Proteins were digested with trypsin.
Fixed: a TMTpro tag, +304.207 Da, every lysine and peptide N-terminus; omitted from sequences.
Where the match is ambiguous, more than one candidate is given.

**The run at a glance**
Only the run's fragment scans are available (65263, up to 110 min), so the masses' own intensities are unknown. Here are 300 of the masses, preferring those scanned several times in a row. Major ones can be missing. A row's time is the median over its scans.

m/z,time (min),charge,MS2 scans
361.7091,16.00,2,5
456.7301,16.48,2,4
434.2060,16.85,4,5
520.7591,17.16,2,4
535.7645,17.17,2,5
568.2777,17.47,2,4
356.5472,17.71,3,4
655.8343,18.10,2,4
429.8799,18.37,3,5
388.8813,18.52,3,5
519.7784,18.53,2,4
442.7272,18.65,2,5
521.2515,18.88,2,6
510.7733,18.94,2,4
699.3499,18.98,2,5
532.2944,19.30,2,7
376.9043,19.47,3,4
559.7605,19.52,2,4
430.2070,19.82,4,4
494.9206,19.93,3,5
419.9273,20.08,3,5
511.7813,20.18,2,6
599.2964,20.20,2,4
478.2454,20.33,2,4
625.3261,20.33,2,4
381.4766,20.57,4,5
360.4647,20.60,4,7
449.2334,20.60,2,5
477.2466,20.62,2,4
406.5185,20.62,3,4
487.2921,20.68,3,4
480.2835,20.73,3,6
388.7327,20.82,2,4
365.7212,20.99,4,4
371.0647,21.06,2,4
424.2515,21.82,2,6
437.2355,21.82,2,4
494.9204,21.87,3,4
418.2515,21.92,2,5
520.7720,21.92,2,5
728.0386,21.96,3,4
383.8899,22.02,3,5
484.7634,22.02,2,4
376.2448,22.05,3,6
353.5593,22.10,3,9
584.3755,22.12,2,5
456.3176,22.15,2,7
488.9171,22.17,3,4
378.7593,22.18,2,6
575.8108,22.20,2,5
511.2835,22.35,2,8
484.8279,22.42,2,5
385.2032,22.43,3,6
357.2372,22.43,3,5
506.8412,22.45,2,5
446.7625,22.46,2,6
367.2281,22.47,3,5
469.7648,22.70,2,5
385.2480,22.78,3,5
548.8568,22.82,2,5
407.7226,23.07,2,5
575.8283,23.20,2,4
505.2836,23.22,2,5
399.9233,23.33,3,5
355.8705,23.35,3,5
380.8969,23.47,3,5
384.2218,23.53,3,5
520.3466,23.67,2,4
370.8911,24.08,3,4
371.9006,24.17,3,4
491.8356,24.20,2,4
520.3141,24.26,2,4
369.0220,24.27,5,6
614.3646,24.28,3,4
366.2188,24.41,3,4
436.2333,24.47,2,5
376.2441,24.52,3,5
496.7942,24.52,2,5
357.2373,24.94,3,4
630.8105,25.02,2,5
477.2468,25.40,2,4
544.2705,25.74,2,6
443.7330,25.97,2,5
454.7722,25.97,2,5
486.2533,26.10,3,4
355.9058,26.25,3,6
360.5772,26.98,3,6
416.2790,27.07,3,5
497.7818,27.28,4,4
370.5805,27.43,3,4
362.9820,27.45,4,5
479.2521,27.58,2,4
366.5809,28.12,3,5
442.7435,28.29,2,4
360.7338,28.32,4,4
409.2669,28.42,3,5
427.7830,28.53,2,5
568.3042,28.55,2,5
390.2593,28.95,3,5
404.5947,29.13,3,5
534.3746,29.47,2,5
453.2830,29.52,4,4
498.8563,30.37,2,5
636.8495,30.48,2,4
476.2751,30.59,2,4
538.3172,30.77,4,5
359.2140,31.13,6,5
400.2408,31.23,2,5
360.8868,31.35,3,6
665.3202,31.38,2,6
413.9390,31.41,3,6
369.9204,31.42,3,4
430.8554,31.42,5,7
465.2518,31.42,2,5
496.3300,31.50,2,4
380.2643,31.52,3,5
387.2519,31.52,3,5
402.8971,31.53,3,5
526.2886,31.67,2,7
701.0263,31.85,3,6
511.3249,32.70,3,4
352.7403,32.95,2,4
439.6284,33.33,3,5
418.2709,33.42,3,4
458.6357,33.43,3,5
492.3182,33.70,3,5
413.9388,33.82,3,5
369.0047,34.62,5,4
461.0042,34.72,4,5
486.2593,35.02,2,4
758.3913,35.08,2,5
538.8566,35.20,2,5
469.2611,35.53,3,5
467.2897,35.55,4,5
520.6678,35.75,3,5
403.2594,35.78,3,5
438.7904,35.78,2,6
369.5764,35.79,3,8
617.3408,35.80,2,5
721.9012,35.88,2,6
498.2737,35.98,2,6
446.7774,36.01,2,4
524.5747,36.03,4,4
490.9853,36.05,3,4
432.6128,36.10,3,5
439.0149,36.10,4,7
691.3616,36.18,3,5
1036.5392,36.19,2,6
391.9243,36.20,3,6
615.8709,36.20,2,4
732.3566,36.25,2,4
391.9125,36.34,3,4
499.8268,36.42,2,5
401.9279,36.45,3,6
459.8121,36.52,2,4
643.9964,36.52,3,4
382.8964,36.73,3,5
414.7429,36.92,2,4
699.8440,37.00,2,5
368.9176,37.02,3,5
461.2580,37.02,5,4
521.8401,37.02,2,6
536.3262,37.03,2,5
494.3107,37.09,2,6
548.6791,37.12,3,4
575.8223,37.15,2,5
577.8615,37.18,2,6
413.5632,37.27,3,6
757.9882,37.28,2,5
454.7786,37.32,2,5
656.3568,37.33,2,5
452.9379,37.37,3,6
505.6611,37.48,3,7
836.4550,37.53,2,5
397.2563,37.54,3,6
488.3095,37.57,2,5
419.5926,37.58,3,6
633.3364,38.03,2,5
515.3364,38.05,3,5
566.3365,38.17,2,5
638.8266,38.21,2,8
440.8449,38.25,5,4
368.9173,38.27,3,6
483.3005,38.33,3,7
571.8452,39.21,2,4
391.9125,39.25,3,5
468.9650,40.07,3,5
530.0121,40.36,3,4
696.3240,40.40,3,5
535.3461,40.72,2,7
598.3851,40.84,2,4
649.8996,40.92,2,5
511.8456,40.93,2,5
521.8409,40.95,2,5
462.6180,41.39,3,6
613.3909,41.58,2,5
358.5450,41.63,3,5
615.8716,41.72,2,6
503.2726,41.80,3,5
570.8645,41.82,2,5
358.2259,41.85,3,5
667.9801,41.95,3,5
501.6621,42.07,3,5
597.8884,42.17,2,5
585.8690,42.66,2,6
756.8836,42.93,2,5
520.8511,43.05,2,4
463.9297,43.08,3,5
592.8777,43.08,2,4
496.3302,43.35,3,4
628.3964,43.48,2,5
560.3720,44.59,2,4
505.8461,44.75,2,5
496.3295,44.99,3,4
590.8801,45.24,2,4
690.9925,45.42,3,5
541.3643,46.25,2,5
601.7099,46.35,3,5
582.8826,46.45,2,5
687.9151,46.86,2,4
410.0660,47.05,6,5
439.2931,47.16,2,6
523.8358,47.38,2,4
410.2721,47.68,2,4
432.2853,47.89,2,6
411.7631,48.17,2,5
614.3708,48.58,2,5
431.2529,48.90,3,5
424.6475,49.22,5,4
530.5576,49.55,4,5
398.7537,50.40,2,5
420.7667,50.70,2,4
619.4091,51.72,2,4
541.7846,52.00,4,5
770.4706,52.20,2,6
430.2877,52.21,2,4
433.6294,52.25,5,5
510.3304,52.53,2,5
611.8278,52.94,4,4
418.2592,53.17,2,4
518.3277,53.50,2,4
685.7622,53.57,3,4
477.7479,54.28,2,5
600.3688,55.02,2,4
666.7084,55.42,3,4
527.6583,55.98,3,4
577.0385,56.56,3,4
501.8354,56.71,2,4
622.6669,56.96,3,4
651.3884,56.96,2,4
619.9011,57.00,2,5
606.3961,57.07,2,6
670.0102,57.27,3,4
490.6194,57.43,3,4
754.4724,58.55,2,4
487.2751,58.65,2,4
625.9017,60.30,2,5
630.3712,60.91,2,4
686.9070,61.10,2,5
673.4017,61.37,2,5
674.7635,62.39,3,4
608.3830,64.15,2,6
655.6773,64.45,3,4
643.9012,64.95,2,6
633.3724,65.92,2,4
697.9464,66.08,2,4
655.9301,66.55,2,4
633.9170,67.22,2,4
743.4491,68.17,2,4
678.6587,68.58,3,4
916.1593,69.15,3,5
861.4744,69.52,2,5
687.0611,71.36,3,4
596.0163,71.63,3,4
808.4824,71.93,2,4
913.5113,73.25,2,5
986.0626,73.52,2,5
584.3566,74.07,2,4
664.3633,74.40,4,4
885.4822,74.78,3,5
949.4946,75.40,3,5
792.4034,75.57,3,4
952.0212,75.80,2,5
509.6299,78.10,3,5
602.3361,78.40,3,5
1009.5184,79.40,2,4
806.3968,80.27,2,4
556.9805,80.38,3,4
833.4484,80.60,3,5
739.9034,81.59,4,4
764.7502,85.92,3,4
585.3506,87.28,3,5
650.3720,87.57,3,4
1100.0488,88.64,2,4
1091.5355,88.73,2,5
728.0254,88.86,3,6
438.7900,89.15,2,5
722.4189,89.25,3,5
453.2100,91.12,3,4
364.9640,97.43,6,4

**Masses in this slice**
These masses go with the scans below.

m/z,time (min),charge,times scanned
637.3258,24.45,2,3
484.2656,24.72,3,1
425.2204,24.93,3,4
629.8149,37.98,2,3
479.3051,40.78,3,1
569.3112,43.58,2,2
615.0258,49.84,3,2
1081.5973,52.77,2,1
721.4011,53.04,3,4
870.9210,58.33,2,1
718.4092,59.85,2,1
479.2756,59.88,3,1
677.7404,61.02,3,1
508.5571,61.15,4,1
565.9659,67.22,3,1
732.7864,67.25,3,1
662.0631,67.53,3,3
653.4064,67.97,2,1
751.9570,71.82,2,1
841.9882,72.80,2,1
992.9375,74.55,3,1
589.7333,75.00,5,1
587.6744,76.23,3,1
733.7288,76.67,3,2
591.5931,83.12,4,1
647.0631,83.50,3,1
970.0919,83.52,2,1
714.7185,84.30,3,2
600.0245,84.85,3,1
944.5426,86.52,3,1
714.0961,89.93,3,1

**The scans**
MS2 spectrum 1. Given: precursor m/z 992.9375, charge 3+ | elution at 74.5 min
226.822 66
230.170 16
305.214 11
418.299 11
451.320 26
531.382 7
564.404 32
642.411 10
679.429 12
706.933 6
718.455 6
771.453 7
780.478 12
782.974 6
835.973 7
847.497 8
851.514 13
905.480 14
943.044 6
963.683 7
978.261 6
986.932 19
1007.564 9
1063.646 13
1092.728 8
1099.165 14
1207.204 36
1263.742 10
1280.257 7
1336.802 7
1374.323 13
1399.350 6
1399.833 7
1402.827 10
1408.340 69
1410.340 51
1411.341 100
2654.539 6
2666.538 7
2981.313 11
Candidate peptides:
1. LLKETLEEEKATDIK [very high]
Explained peaks: whole tag = 305.214, b1 = 418.299, y1 = 451.320, b2 = 531.382, y2 = 564.404, y6(2+) = 642.411, y3 = 679.429, y7(2+) = 706.933, b7(2+) = 718.455, y8(2+) = 771.453, y4 = 780.478, b8(2+) = 782.974, y9(2+) = 835.973, b9(2+) = 847.497, y5 = 851.514, y11(2+) = 943.044, b3 = 963.683, parent-H2O(3+) = 986.932, y12(2+) = 1007.564, b10(2+) = 1063.646, b4 = 1092.728, b11(2+) = 1099.165, b13(2+) = 1207.204, b14(2+) = 1263.742, y14(2+) = 1280.257

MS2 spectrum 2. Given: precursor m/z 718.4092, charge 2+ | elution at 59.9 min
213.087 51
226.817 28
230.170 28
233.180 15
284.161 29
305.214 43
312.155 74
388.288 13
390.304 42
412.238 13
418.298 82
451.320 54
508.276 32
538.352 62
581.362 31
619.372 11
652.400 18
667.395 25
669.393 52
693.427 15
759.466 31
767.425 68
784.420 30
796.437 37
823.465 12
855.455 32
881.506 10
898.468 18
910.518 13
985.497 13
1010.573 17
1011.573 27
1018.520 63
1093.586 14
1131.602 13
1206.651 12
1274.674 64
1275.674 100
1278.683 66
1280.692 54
Candidate peptides:
1. IYADMSK [very high]
Explained peaks: whole tag = 305.214, a1 = 390.304, b1 = 418.298, y1 = 451.320, y2 = 538.352, b2 = 581.362, b3 = 652.400, y3 = 669.393, b4 = 767.425, y4 = 784.420, y5 = 855.455, b5 = 898.468, b6 = 985.497, y6 = 1018.520

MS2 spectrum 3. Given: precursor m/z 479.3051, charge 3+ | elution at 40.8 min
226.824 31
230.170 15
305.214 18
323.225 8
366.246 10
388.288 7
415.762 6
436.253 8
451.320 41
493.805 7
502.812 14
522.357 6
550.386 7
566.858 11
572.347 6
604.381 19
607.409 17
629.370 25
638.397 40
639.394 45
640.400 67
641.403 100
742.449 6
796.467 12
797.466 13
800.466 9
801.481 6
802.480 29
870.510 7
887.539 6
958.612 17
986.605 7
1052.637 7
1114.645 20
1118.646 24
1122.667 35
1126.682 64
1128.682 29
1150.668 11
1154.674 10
Candidate peptides: no reliable match

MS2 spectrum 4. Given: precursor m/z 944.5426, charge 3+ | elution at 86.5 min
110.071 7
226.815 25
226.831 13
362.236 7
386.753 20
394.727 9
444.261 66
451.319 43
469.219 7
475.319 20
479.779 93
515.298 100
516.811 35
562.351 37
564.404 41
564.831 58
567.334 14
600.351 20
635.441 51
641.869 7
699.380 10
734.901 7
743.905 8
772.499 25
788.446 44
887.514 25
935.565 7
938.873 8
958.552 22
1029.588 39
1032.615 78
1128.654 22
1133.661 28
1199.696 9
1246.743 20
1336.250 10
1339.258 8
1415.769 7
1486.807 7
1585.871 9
Candidate peptides:
1. GISPEVAAVATDAVLTPYHAIK [very high]
Explained peaks: imm(H) = 110.071, b1 = 362.236, y4(2+) = 386.753, y1 = 451.319, PYHA internal = 469.219, b2 = 475.319, y6(2+) = 516.811, b3 = 562.351, y2 = 564.404, y7(2+) = 567.334, y3 = 635.441, y4 = 772.499, b5 = 788.446, b6 = 887.514, y5 = 935.565, parent-NH3(3+) = 938.873, b7 = 958.552, b8 = 1029.588, y6 = 1032.615, b9 = 1128.654, y7 = 1133.661, b10 = 1199.696, y8 = 1246.743, b12 = 1415.769, b13 = 1486.807, b14 = 1585.871

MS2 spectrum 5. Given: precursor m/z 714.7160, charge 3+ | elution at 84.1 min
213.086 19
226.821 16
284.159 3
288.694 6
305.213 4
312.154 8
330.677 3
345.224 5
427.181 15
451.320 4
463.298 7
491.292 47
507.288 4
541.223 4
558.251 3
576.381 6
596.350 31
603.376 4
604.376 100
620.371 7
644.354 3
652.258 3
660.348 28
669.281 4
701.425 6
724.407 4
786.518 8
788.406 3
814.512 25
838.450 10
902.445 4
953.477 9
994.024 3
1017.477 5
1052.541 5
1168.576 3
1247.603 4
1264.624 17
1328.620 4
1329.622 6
Candidate peptides:
1. WIPIPDVDNQPAM[+15.9949]GLR [very high]
Explained peaks: PD internal = 213.086, whole tag = 305.213, PDV internal = 312.154, y6(2+) = 330.677, y3 = 345.224, PDVD internal = 427.181, a1 = 463.298, b1 = 491.292, PDVDN internal = 541.223, a2 = 576.381, y6-CH4SO = 596.350, b2 = 604.376, y6 = 660.348, PDVDNQ internal = 669.281, b3 = 701.425, y7-CH4SO = 724.407, a4 = 786.518, y7 = 788.406, b4 = 814.512, y8-CH4SO = 838.450, y8 = 902.445, y9-CH4SO = 953.477, y9 = 1017.477, y10-CH4SO = 1052.541, y12-CH4SO = 1264.624, y12 = 1328.620, y12 13C = 1329.622

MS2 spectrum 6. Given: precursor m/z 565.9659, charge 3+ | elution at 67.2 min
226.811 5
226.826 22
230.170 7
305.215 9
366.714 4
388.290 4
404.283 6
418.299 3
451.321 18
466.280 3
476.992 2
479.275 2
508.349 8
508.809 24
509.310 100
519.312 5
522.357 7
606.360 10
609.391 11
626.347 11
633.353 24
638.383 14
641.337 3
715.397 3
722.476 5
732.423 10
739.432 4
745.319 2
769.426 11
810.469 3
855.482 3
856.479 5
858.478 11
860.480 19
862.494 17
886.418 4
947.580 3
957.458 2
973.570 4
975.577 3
Candidate peptides:
1. SSFLANMSHEIR [high]
Explained peaks: whole tag = 305.215, b2 = 479.275, b3 = 626.347, y5 = 641.337, b4 = 739.432, b5 = 810.469, y7 = 886.418, y8 = 957.458

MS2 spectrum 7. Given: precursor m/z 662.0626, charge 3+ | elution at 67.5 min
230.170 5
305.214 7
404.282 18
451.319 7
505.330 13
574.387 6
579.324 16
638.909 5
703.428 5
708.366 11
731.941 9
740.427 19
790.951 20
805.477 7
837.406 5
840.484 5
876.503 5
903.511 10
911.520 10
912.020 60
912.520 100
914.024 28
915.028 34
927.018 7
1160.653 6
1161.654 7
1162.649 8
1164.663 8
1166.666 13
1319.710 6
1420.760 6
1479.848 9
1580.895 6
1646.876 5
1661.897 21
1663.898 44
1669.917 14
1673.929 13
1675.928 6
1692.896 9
Candidate peptides:
1. VTPLKEEGFLSR [very high]
Explained peaks: whole tag = 305.214, b1 = 404.282, b2 = 505.330, b5(2+) = 574.387, y5 = 579.324, b6(2+) = 638.909, b7(2+) = 703.428, y6 = 708.366, b8(2+) = 731.941, y10(2+) = 740.427, y11(2+) = 790.951, b9(2+) = 805.477, y7 = 837.406, y10 = 1479.848, y11 = 1580.895

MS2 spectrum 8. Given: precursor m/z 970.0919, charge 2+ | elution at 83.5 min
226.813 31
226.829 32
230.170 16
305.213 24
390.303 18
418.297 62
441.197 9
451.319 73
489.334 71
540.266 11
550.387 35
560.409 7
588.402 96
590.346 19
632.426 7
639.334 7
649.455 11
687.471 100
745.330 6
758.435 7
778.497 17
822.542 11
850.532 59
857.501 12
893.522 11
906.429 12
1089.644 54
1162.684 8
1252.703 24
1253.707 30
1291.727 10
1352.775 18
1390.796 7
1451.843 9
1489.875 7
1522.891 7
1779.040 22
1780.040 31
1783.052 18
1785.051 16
Candidate peptides:
1. LAVVYPVDEVVK [very high]
Explained peaks: whole tag = 305.213, a1 = 390.303, b1 = 418.297, PVDE internal = 441.197, y1 = 451.319, b2 = 489.334, PVDEV internal = 540.266, y2 = 550.387, a3 = 560.409, b3 = 588.402, y3-NH3 = 632.426, PVDEVV internal = 639.334, y3 = 649.455, b4 = 687.471, y4 = 778.497, a5 = 822.542, b5 = 850.532, y5 = 893.522, y7 = 1089.644, y8 = 1252.703, y8 13C = 1253.707

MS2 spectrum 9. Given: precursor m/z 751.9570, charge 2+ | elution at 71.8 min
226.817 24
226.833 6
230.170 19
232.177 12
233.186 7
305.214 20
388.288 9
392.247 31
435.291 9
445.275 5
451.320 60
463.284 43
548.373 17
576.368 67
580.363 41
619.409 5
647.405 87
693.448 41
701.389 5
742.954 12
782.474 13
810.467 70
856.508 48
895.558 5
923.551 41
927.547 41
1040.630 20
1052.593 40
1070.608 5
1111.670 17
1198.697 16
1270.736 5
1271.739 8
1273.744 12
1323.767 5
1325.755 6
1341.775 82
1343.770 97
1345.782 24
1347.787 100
Candidate peptides:
1. SALAYLEK [very high]
Explained peaks: whole tag = 305.214, b1 = 392.247, a2 = 435.291, b2-H2O = 445.275, y1 = 451.320, b2 = 463.284, a3 = 548.373, b3 = 576.368, y2 = 580.363, a4 = 619.409, b4 = 647.405, y3 = 693.448, parent-H2O(2+) = 742.954, a5 = 782.474, b5 = 810.467, y4 = 856.508, a6 = 895.558, b6 = 923.551, y5 = 927.547, y6 = 1040.630, b7 = 1052.593, y7 = 1111.670

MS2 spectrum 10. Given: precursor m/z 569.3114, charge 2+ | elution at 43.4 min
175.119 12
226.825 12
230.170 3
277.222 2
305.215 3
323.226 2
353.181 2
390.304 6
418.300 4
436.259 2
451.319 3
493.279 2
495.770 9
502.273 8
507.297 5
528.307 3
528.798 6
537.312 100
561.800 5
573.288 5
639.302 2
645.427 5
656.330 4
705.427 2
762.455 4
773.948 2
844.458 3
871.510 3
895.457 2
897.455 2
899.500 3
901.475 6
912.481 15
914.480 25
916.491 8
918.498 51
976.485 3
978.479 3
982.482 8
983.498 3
Candidate peptides:
1. LM[+15.9949]GFGHR [high]
Explained peaks: y1 = 175.119, whole tag = 305.215, a1 = 390.304, b1 = 418.300, parent-CH4SO(2+) = 537.312, y5 = 573.288, y6-CH4SO = 656.330, b4-CH4SO = 705.427, b6-CH4SO = 899.500

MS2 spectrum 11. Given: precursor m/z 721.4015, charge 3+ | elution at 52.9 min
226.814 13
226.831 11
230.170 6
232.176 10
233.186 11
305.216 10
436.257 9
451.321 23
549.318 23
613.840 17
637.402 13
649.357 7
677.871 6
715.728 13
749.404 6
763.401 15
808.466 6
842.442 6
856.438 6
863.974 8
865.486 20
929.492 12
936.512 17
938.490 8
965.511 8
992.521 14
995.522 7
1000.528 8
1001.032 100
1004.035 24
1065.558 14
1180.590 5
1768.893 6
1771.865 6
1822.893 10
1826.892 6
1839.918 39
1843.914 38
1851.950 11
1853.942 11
Candidate peptides:
1. MNKDEAGGNWK [very high]
Explained peaks: whole tag = 305.216, b1 = 436.257, y1 = 451.321, b4(2+) = 549.318, b5(2+) = 613.840, y2 = 637.402, b6(2+) = 649.357, b7(2+) = 677.871, parent-NH3(3+) = 715.728, b9(2+) = 763.401, y4 = 808.466, b10(2+) = 856.438, y10(2+) = 863.974, y5 = 865.486, y7 = 1065.558, y8 = 1180.590

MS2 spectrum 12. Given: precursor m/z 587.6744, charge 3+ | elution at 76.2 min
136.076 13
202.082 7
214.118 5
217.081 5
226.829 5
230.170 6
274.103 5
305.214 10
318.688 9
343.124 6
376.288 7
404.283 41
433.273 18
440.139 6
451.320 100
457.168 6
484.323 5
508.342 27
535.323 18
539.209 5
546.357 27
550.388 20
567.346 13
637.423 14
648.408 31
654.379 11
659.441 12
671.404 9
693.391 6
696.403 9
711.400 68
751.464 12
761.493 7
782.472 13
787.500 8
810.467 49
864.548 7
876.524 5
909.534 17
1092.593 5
Candidate peptides: unknown
Part of the spectrum fits: VYSGVVNSGDTVLNSVK, charge 4, m/z 587.33; its peaks: y1 = 451.320, y2 = 550.388, b2 = 567.346, y3 = 637.423, b3 = 654.379, b4 = 711.400, y4 = 751.464, b5 = 810.467, y5 = 864.548, b6 = 909.534

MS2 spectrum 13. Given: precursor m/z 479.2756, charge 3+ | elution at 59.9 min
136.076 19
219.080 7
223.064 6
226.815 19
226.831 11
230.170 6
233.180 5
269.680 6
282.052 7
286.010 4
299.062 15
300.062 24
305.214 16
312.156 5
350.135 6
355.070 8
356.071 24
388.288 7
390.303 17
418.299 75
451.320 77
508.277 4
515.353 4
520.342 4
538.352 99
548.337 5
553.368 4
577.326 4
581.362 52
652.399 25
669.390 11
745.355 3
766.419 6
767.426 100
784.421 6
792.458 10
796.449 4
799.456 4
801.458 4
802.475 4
The same neutral mass as scan 2, at another charge and at about the same time. Recurring here: scan 2's b1, b2, b3, b4, y1, y2, y3 and y4.
Candidate peptides:
1. IYADMSK [very high]
Explained peaks: imm(Y) = 136.076, MS internal = 219.080, y2(2+) = 269.680, whole tag = 305.214, YAD internal = 350.135, a1 = 390.303, b1 = 418.299, y1 = 451.320, y2-H2O = 520.342, y2 = 538.352, a2 = 553.368, b2 = 581.362, b3 = 652.399, y3 = 669.390, b4 = 767.426, y4 = 784.421

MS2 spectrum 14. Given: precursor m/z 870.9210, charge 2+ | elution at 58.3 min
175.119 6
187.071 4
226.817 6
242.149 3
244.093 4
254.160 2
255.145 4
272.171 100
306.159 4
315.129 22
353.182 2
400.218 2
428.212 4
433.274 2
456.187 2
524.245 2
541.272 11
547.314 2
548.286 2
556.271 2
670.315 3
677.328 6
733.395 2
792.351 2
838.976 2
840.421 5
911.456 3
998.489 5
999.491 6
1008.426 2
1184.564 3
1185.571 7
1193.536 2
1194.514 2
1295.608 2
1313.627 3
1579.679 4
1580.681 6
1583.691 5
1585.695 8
Candidate peptides:
1. QNWSEDEIEMR [high]
Explained peaks: y1 = 175.119, y2 = 306.159, b1 = 433.274, b2 = 547.314, y4 = 548.286, y5 = 677.328, b3 = 733.395, y6 = 792.351, y8 = 1008.426, b7 = 1193.536, y9 = 1194.514

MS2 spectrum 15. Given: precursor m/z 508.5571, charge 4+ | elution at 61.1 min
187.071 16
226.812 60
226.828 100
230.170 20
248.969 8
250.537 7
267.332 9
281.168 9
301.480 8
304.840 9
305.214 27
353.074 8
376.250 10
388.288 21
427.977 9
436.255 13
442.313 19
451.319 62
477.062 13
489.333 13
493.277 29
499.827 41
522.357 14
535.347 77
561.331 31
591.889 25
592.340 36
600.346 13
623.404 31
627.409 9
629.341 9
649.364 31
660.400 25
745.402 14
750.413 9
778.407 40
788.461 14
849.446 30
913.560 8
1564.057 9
Candidate peptides:
1. MGVGEAIADKK [very high]
Explained peaks: GE internal = 187.071, whole tag = 305.214, b1 = 436.255, y2(2+) = 442.313, y1 = 451.319, b2 = 493.277, y3(2+) = 499.827, y4(2+) = 535.347, y5(2+) = 591.889, b3 = 592.340, y6(2+) = 627.409, b4 = 649.364, a5 = 750.413, b5 = 778.407, b6 = 849.446

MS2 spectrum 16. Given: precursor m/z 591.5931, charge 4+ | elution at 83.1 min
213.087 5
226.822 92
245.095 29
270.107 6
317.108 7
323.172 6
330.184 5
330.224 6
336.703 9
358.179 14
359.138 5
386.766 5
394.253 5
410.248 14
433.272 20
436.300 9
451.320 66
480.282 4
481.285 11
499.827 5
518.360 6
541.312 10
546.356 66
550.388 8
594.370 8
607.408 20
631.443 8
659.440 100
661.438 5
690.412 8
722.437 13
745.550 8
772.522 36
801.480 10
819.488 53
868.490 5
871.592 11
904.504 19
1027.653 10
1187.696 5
Candidate peptides:
1. GALLLVSDNPM[+15.9949]IPDGVK [very high]
Explained peaks: PD internal = 213.087, PM[+15.9949] internal = 245.095, PDG internal = 270.107, SDN internal = 317.108, PM[+15.9949]I internal = 358.179, NPM[+15.9949] internal = 359.138, y5(2+) = 410.248, b2 = 433.272, y1 = 451.320, a3 = 518.360, b3 = 546.356, y2 = 550.388, y3 = 607.408, a4 = 631.443, b4 = 659.440, y4 = 722.437, b5 = 772.522, y5-H2O = 801.480, y5 = 819.488, b6 = 871.592, b9 = 1187.696

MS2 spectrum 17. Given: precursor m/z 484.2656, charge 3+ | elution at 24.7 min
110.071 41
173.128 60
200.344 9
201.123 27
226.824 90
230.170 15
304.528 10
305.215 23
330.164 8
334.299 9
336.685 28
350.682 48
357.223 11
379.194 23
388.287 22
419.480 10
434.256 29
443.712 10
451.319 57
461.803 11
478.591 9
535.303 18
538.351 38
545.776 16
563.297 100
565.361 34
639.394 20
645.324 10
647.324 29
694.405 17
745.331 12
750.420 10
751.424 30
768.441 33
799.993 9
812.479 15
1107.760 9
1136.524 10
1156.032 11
Candidate peptides:
1. EQ[+0.9840]HGENK [very high]
Explained peaks: imm(H) = 110.071, whole tag = 305.215, b3(2+) = 350.682, b4(2+) = 379.194, b1 = 434.256, b5(2+) = 443.712, y1 = 451.319, parent-NH3(3+) = 478.591, a2 = 535.303, b2 = 563.297, y2 = 565.361, y3 = 694.405, y4 = 751.424

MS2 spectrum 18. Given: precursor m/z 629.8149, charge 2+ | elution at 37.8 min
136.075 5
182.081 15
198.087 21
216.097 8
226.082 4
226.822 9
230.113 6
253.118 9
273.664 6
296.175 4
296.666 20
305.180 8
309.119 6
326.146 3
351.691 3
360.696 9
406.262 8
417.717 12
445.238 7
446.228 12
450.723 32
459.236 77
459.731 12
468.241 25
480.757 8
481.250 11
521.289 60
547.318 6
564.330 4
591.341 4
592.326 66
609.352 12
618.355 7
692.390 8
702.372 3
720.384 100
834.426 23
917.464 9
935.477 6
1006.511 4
Candidate peptides:
1. TDAQNTAAY [very high]
Explained peaks: imm(Y) = 136.075, y1 = 182.081, NT-H2O internal = 198.087, NT internal = 216.097, y2 = 253.118, b1 = 406.262, b2 = 521.289, a3 = 564.330, b3 = 592.326, a4 = 692.390, b4-H2O = 702.372, b4 = 720.384, b5 = 834.426, b6-H2O = 917.464, b6 = 935.477, b7 = 1006.511

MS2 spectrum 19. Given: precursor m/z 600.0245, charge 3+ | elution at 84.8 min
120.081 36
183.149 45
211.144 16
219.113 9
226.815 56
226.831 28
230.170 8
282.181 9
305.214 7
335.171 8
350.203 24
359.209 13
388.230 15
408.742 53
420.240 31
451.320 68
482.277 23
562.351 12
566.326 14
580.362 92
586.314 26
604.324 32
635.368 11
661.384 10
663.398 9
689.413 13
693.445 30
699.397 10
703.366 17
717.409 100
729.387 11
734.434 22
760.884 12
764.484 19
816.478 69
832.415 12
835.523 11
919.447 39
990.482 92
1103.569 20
Candidate peptides:
1. DPSIVFAAIEK [very high]
Explained peaks: imm(F) = 120.081, FA internal = 219.113, whole tag = 305.214, b1 = 420.240, y1 = 451.320, y2-H2O = 562.351, y2 = 580.362, b3-H2O = 586.314, b3 = 604.324, a4 = 689.413, y3 = 693.445, b4-H2O = 699.397, b4 = 717.409, y4 = 764.484, b5 = 816.478, y5 = 835.523

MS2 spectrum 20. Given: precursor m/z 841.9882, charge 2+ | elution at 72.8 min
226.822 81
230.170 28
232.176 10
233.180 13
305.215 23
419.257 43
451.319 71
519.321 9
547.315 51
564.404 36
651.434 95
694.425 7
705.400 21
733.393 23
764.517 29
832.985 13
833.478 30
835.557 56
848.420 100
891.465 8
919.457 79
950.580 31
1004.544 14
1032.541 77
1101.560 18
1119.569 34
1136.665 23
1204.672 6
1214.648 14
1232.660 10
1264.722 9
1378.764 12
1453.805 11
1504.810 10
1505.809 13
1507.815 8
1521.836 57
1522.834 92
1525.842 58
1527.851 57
Candidate peptides:
1. NQWDAISLK [very high]
Explained peaks: whole tag = 305.215, b1 = 419.257, y1 = 451.319, a2 = 519.321, b2 = 547.315, y2 = 564.404, y3 = 651.434, a3 = 705.400, b3 = 733.393, y4 = 764.517, parent-H2O(2+) = 832.985, parent-NH3(2+) = 833.478, y5 = 835.557, b4 = 848.420, a5 = 891.465, b5 = 919.457, y6 = 950.580, a6 = 1004.544, b6 = 1032.541, b7-H2O = 1101.560, b7 = 1119.569, y7 = 1136.665, b8-H2O = 1214.648, b8 = 1232.660, y8 = 1264.722

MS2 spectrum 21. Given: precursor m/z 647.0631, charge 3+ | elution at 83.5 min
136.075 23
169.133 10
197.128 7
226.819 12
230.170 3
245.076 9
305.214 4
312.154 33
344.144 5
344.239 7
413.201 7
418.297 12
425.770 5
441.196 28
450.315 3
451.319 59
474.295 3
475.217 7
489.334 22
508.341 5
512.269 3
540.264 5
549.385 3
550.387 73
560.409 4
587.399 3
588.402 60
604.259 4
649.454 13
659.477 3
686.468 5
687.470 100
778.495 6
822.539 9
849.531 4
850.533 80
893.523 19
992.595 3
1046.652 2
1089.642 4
Same neutral mass as scan 8, at another charge and at about the same time. The peaks in common include scan 8's b4, b5, y1, y2, y3, y4, y5 and y7.
Candidate peptides:
1. LAVVYPVDEVVK [very high]
Explained peaks: imm(Y) = 136.075, PV-CO internal = 169.133, PV internal = 197.128, DE internal = 245.076, whole tag = 305.214, PVD internal = 312.154, VDE internal = 344.144, b1 = 418.297, PVDE internal = 441.196, y1 = 451.319, YPVD internal = 475.217, b2 = 489.334, PVDEV internal = 540.264, y2 = 550.387, a3 = 560.409, b3 = 588.402, y3 = 649.454, a4 = 659.477, b4 = 687.470, y4 = 778.495, a5 = 822.539, b5 = 850.533, y5 = 893.523, y6 = 992.595, b7 = 1046.652, y7 = 1089.642

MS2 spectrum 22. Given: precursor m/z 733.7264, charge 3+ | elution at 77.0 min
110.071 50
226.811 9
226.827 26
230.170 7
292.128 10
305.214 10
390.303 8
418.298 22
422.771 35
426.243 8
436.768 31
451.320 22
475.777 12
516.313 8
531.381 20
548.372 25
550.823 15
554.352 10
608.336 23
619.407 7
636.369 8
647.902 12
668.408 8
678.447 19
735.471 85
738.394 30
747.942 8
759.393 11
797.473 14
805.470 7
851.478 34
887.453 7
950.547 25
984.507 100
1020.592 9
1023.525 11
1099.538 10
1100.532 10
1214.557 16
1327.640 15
Candidate peptides:
1. ILFGHLDDPQNQ[+0.9840]ELVR [moderate]
2. ILFGHLDDPQN[+0.9840]QELVR [very low]
Localization is not certain.
Explained peaks (best match): imm(H) = 110.071, whole tag = 305.214, a1 = 390.303, b1 = 418.298, b5(2+) = 436.768, y4 = 516.313, b2 = 531.381, b7(2+) = 550.823, b8(2+) = 608.336, b3 = 678.447, b4 = 735.471, y6 = 759.393, y7 = 887.453, y8 = 984.507, y9 = 1099.538, y9 13C = 1100.532, y10 = 1214.557, y11 = 1327.640

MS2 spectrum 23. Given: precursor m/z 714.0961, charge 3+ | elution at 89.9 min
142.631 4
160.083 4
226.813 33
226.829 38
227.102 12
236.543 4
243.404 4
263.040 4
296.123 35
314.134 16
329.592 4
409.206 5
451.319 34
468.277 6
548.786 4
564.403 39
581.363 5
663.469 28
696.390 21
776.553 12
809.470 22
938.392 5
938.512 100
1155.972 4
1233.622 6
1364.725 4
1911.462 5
Candidate peptides:
1. YLDLEPESLIVIK [very high]
Explained peaks: EP internal = 227.102, PES-H2O internal = 296.123, PES internal = 314.134, y1 = 451.319, b1 = 468.277, y2 = 564.403, b2 = 581.363, y3 = 663.469, b3 = 696.390, y4 = 776.553, b4 = 809.470, b5 = 938.512, b8-H2O = 1233.622, b9 = 1364.725

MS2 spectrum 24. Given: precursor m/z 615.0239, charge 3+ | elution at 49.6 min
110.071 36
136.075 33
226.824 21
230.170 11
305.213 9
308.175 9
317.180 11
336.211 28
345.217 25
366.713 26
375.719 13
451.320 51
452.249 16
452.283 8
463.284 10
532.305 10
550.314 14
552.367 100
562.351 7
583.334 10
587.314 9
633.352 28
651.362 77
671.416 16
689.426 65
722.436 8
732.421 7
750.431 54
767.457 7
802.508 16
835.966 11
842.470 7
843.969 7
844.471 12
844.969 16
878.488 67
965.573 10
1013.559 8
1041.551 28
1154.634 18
Candidate peptides:
1. GTSTVQYLHTK [very high]
Explained peaks: imm(H) = 110.071, imm(Y) = 136.075, whole tag = 305.213, y3-H2O(2+) = 336.211, y3(2+) = 345.217, y1 = 451.320, b2 = 463.284, b3-H2O = 532.305, b3 = 550.314, y2 = 552.367, b4-H2O = 633.352, b4 = 651.362, y3-H2O = 671.416, y3 = 689.426, a5 = 722.436, b5-H2O = 732.421, b5 = 750.431, y4 = 802.508, b6 = 878.488, y5 = 965.573, a7 = 1013.559, b7 = 1041.551, b8 = 1154.634

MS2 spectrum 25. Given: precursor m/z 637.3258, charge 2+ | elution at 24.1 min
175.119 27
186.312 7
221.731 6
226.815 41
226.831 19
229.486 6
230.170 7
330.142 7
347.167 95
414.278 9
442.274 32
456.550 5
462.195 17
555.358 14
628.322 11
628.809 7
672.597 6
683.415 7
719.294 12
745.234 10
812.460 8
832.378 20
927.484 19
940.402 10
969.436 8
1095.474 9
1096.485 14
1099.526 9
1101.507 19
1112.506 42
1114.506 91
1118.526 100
Candidate peptides:
1. HLQEN[+0.9840]GDR [very high]
Explained peaks: y1 = 175.119, y3-NH3 = 330.142, y3 = 347.167, a1 = 414.278, b1 = 442.274, y4 = 462.195, b2 = 555.358, parent-H2O(2+) = 628.322, parent-NH3(2+) = 628.809, b3 = 683.415, y6 = 719.294, b4 = 812.460, y7 = 832.378, b5 = 927.484, b7 = 1099.526

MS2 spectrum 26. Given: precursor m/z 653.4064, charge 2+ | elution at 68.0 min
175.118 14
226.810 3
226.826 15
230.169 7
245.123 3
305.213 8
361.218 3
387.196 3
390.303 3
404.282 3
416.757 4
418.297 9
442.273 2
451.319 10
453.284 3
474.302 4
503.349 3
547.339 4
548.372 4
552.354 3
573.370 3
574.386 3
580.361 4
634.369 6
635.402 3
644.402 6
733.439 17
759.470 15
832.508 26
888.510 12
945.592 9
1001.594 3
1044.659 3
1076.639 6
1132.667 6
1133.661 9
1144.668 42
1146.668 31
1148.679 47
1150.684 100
Candidate peptides:
1. LESVVIVSR [very high]
Explained peaks: y1 = 175.118, y2-NH3 = 245.123, whole tag = 305.213, y3 = 361.218, a1 = 390.303, b1 = 418.297, y4 = 474.302, b2 = 547.339, y5 = 573.370, b3 = 634.369, parent-H2O(2+) = 644.402, b4 = 733.439, y7 = 759.470, b5 = 832.508, y8 = 888.510, b6 = 945.592, b7 = 1044.659

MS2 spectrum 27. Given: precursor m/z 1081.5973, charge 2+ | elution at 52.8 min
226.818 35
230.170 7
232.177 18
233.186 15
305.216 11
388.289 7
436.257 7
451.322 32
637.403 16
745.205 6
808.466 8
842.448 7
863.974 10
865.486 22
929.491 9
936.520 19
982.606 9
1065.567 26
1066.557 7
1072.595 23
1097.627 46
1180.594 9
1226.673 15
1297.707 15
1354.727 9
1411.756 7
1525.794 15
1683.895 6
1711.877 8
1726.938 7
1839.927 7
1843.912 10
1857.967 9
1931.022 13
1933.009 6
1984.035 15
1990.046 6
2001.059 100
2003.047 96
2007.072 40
The same neutral mass as scan 11, at another charge and at about the same time. Recurring here: that scan's b1, y1, y2, y4, y5, y7, y8 and y10(2+).
Candidate peptides:
1. MNKDEAGGNWK [very high]
Explained peaks: whole tag = 305.216, b1 = 436.257, y1 = 451.322, y2 = 637.403, y4 = 808.466, y10(2+) = 863.974, y5 = 865.486, y6 = 936.520, b3 = 982.606, y7 = 1065.567, parent-H2O(2+) = 1072.595, b4 = 1097.627, y8 = 1180.594, b5 = 1226.673, b6 = 1297.707, b7 = 1354.727, b8 = 1411.756, b9 = 1525.794, b10 = 1711.877, y10 = 1726.938

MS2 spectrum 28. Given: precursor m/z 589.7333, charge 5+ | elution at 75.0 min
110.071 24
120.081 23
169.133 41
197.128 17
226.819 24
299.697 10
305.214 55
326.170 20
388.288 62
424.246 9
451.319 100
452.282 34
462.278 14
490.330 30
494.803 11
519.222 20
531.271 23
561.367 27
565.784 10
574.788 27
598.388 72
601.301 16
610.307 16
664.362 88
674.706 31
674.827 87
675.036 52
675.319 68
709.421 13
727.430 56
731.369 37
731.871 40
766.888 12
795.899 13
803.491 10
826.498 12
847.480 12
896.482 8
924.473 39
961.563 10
Candidate peptides:
1. FPDPYHSAELAGKPVEFK [very high]
Explained peaks: imm(H) = 110.071, imm(F) = 120.081, PV-CO internal = 169.133, PV internal = 197.128, y2(2+) = 299.697, whole tag = 305.214, PVE internal = 326.170, y1 = 451.319, b1 = 452.282, y5(2+) = 462.278, GK internal = 490.330, b6(2+) = 531.271, AGK internal = 561.367, b7-H2O(2+) = 565.784, b7(2+) = 574.788, y2 = 598.388, b8-H2O(2+) = 601.301, b8(2+) = 610.307, b3 = 664.362, b13(3+) = 674.706, b9(2+) = 674.827, b13(3+) 13C = 675.036, y3-H2O = 709.421, y3 = 727.430, b10(2+) = 731.369, b10(2+) 13C = 731.871, b11(2+) = 766.888, y4 = 826.498, a5 = 896.482, b5 = 924.473

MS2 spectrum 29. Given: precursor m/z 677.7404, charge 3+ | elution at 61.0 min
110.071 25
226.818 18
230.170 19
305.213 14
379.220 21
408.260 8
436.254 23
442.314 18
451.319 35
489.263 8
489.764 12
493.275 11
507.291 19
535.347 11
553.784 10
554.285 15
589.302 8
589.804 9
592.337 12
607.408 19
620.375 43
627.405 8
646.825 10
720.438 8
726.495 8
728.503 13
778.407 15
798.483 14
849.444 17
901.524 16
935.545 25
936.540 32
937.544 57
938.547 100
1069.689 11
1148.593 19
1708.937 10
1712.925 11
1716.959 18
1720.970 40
Same neutral mass as scan 15, at another charge and at about the same time. The peaks in common include scan 15's b1, b2, b5, b6, y1, y2(2+), y4(2+) and y6(2+).
Candidate peptides:
1. MGVGEAIADKK [very high]
Explained peaks: whole tag = 305.213, a1 = 408.260, b1 = 436.254, y2(2+) = 442.314, y1 = 451.319, b2 = 493.275, y4(2+) = 535.347, y6(2+) = 627.405, y8(2+) = 720.438, b5 = 778.407, y10(2+) = 798.483, b6 = 849.444, y4 = 1069.689, b9 = 1148.593

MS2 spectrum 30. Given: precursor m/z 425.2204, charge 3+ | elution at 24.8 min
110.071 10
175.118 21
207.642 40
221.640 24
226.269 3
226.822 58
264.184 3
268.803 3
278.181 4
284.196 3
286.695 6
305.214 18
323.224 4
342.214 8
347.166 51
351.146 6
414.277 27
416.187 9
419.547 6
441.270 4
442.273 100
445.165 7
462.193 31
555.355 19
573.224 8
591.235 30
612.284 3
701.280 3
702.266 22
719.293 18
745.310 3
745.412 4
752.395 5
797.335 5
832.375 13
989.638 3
The same neutral mass as scan 25, in a different charge state. Shared peaks include scan 25's b1, b2, y1, y3, y4, y6 and y7.
Candidate peptides:
1. HLQEN[+0.9840]GDR [very high]
Explained peaks: imm(H) = 110.071, y1 = 175.118, b1(2+) = 221.640, b2(2+) = 278.181, whole tag = 305.214, b3(2+) = 342.214, y3 = 347.166, y6-H2O(2+) = 351.146, a1 = 414.277, parent-NH3(3+) = 419.547, b1 = 442.273, y4-NH3 = 445.165, y4 = 462.193, b2 = 555.355, y5-H2O = 573.224, y5 = 591.235, y6-H2O = 701.280, y6-NH3 = 702.266, y6 = 719.293, y7 = 832.375

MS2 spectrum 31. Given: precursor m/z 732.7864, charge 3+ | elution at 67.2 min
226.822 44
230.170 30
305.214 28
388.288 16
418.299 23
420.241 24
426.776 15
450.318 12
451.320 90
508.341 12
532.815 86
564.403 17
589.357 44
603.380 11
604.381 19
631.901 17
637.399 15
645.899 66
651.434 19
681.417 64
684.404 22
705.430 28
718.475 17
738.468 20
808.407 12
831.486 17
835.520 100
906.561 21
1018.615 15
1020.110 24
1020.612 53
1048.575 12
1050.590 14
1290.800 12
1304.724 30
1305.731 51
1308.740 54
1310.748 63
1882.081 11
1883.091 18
Candidate peptides:
1. DKPDLLAPSSIK [very high]
Explained peaks: whole tag = 305.214, b1 = 420.241, b2(2+) = 426.776, y1 = 451.320, b4(2+) = 532.815, y2 = 564.403, b5(2+) = 589.357, b6(2+) = 645.899, y3 = 651.434, b7(2+) = 681.417, y4 = 738.468, y5 = 835.520, y6 = 906.561, b6 = 1290.800

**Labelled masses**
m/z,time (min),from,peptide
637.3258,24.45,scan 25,HLQEN[+0.9840]GDR
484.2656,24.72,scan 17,EQ[+0.9840]HGENK
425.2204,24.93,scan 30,HLQEN[+0.9840]GDR
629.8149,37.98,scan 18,TDAQNTAAY
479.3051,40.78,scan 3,unlabelled
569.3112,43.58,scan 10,LM[+15.9949]GFGHR
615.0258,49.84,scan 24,GTSTVQYLHTK
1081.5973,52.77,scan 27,MNKDEAGGNWK
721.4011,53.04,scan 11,MNKDEAGGNWK
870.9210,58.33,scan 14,QNWSEDEIEMR
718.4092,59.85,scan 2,IYADMSK
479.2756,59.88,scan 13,IYADMSK
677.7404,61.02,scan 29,MGVGEAIADKK
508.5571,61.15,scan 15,MGVGEAIADKK
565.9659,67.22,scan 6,SSFLANMSHEIR
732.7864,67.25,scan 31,DKPDLLAPSSIK
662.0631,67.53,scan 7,VTPLKEEGFLSR
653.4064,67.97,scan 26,LESVVIVSR
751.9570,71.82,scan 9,SALAYLEK
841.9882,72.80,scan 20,NQWDAISLK
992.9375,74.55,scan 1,LLKETLEEEKATDIK
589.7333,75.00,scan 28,FPDPYHSAELAGKPVEFK
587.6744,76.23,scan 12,unlabelled
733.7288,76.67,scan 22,ILFGHLDDPQNQ[+0.9840]ELVR (site uncertain)
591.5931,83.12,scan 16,GALLLVSDNPM[+15.9949]IPDGVK
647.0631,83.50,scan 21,LAVVYPVDEVVK
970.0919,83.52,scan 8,LAVVYPVDEVVK
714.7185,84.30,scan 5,WIPIPDVDNQPAM[+15.9949]GLR
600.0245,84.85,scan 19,DPSIVFAAIEK
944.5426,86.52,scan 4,GISPEVAAVATDAVLTPYHAIK
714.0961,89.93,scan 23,YLDLEPESLIVIK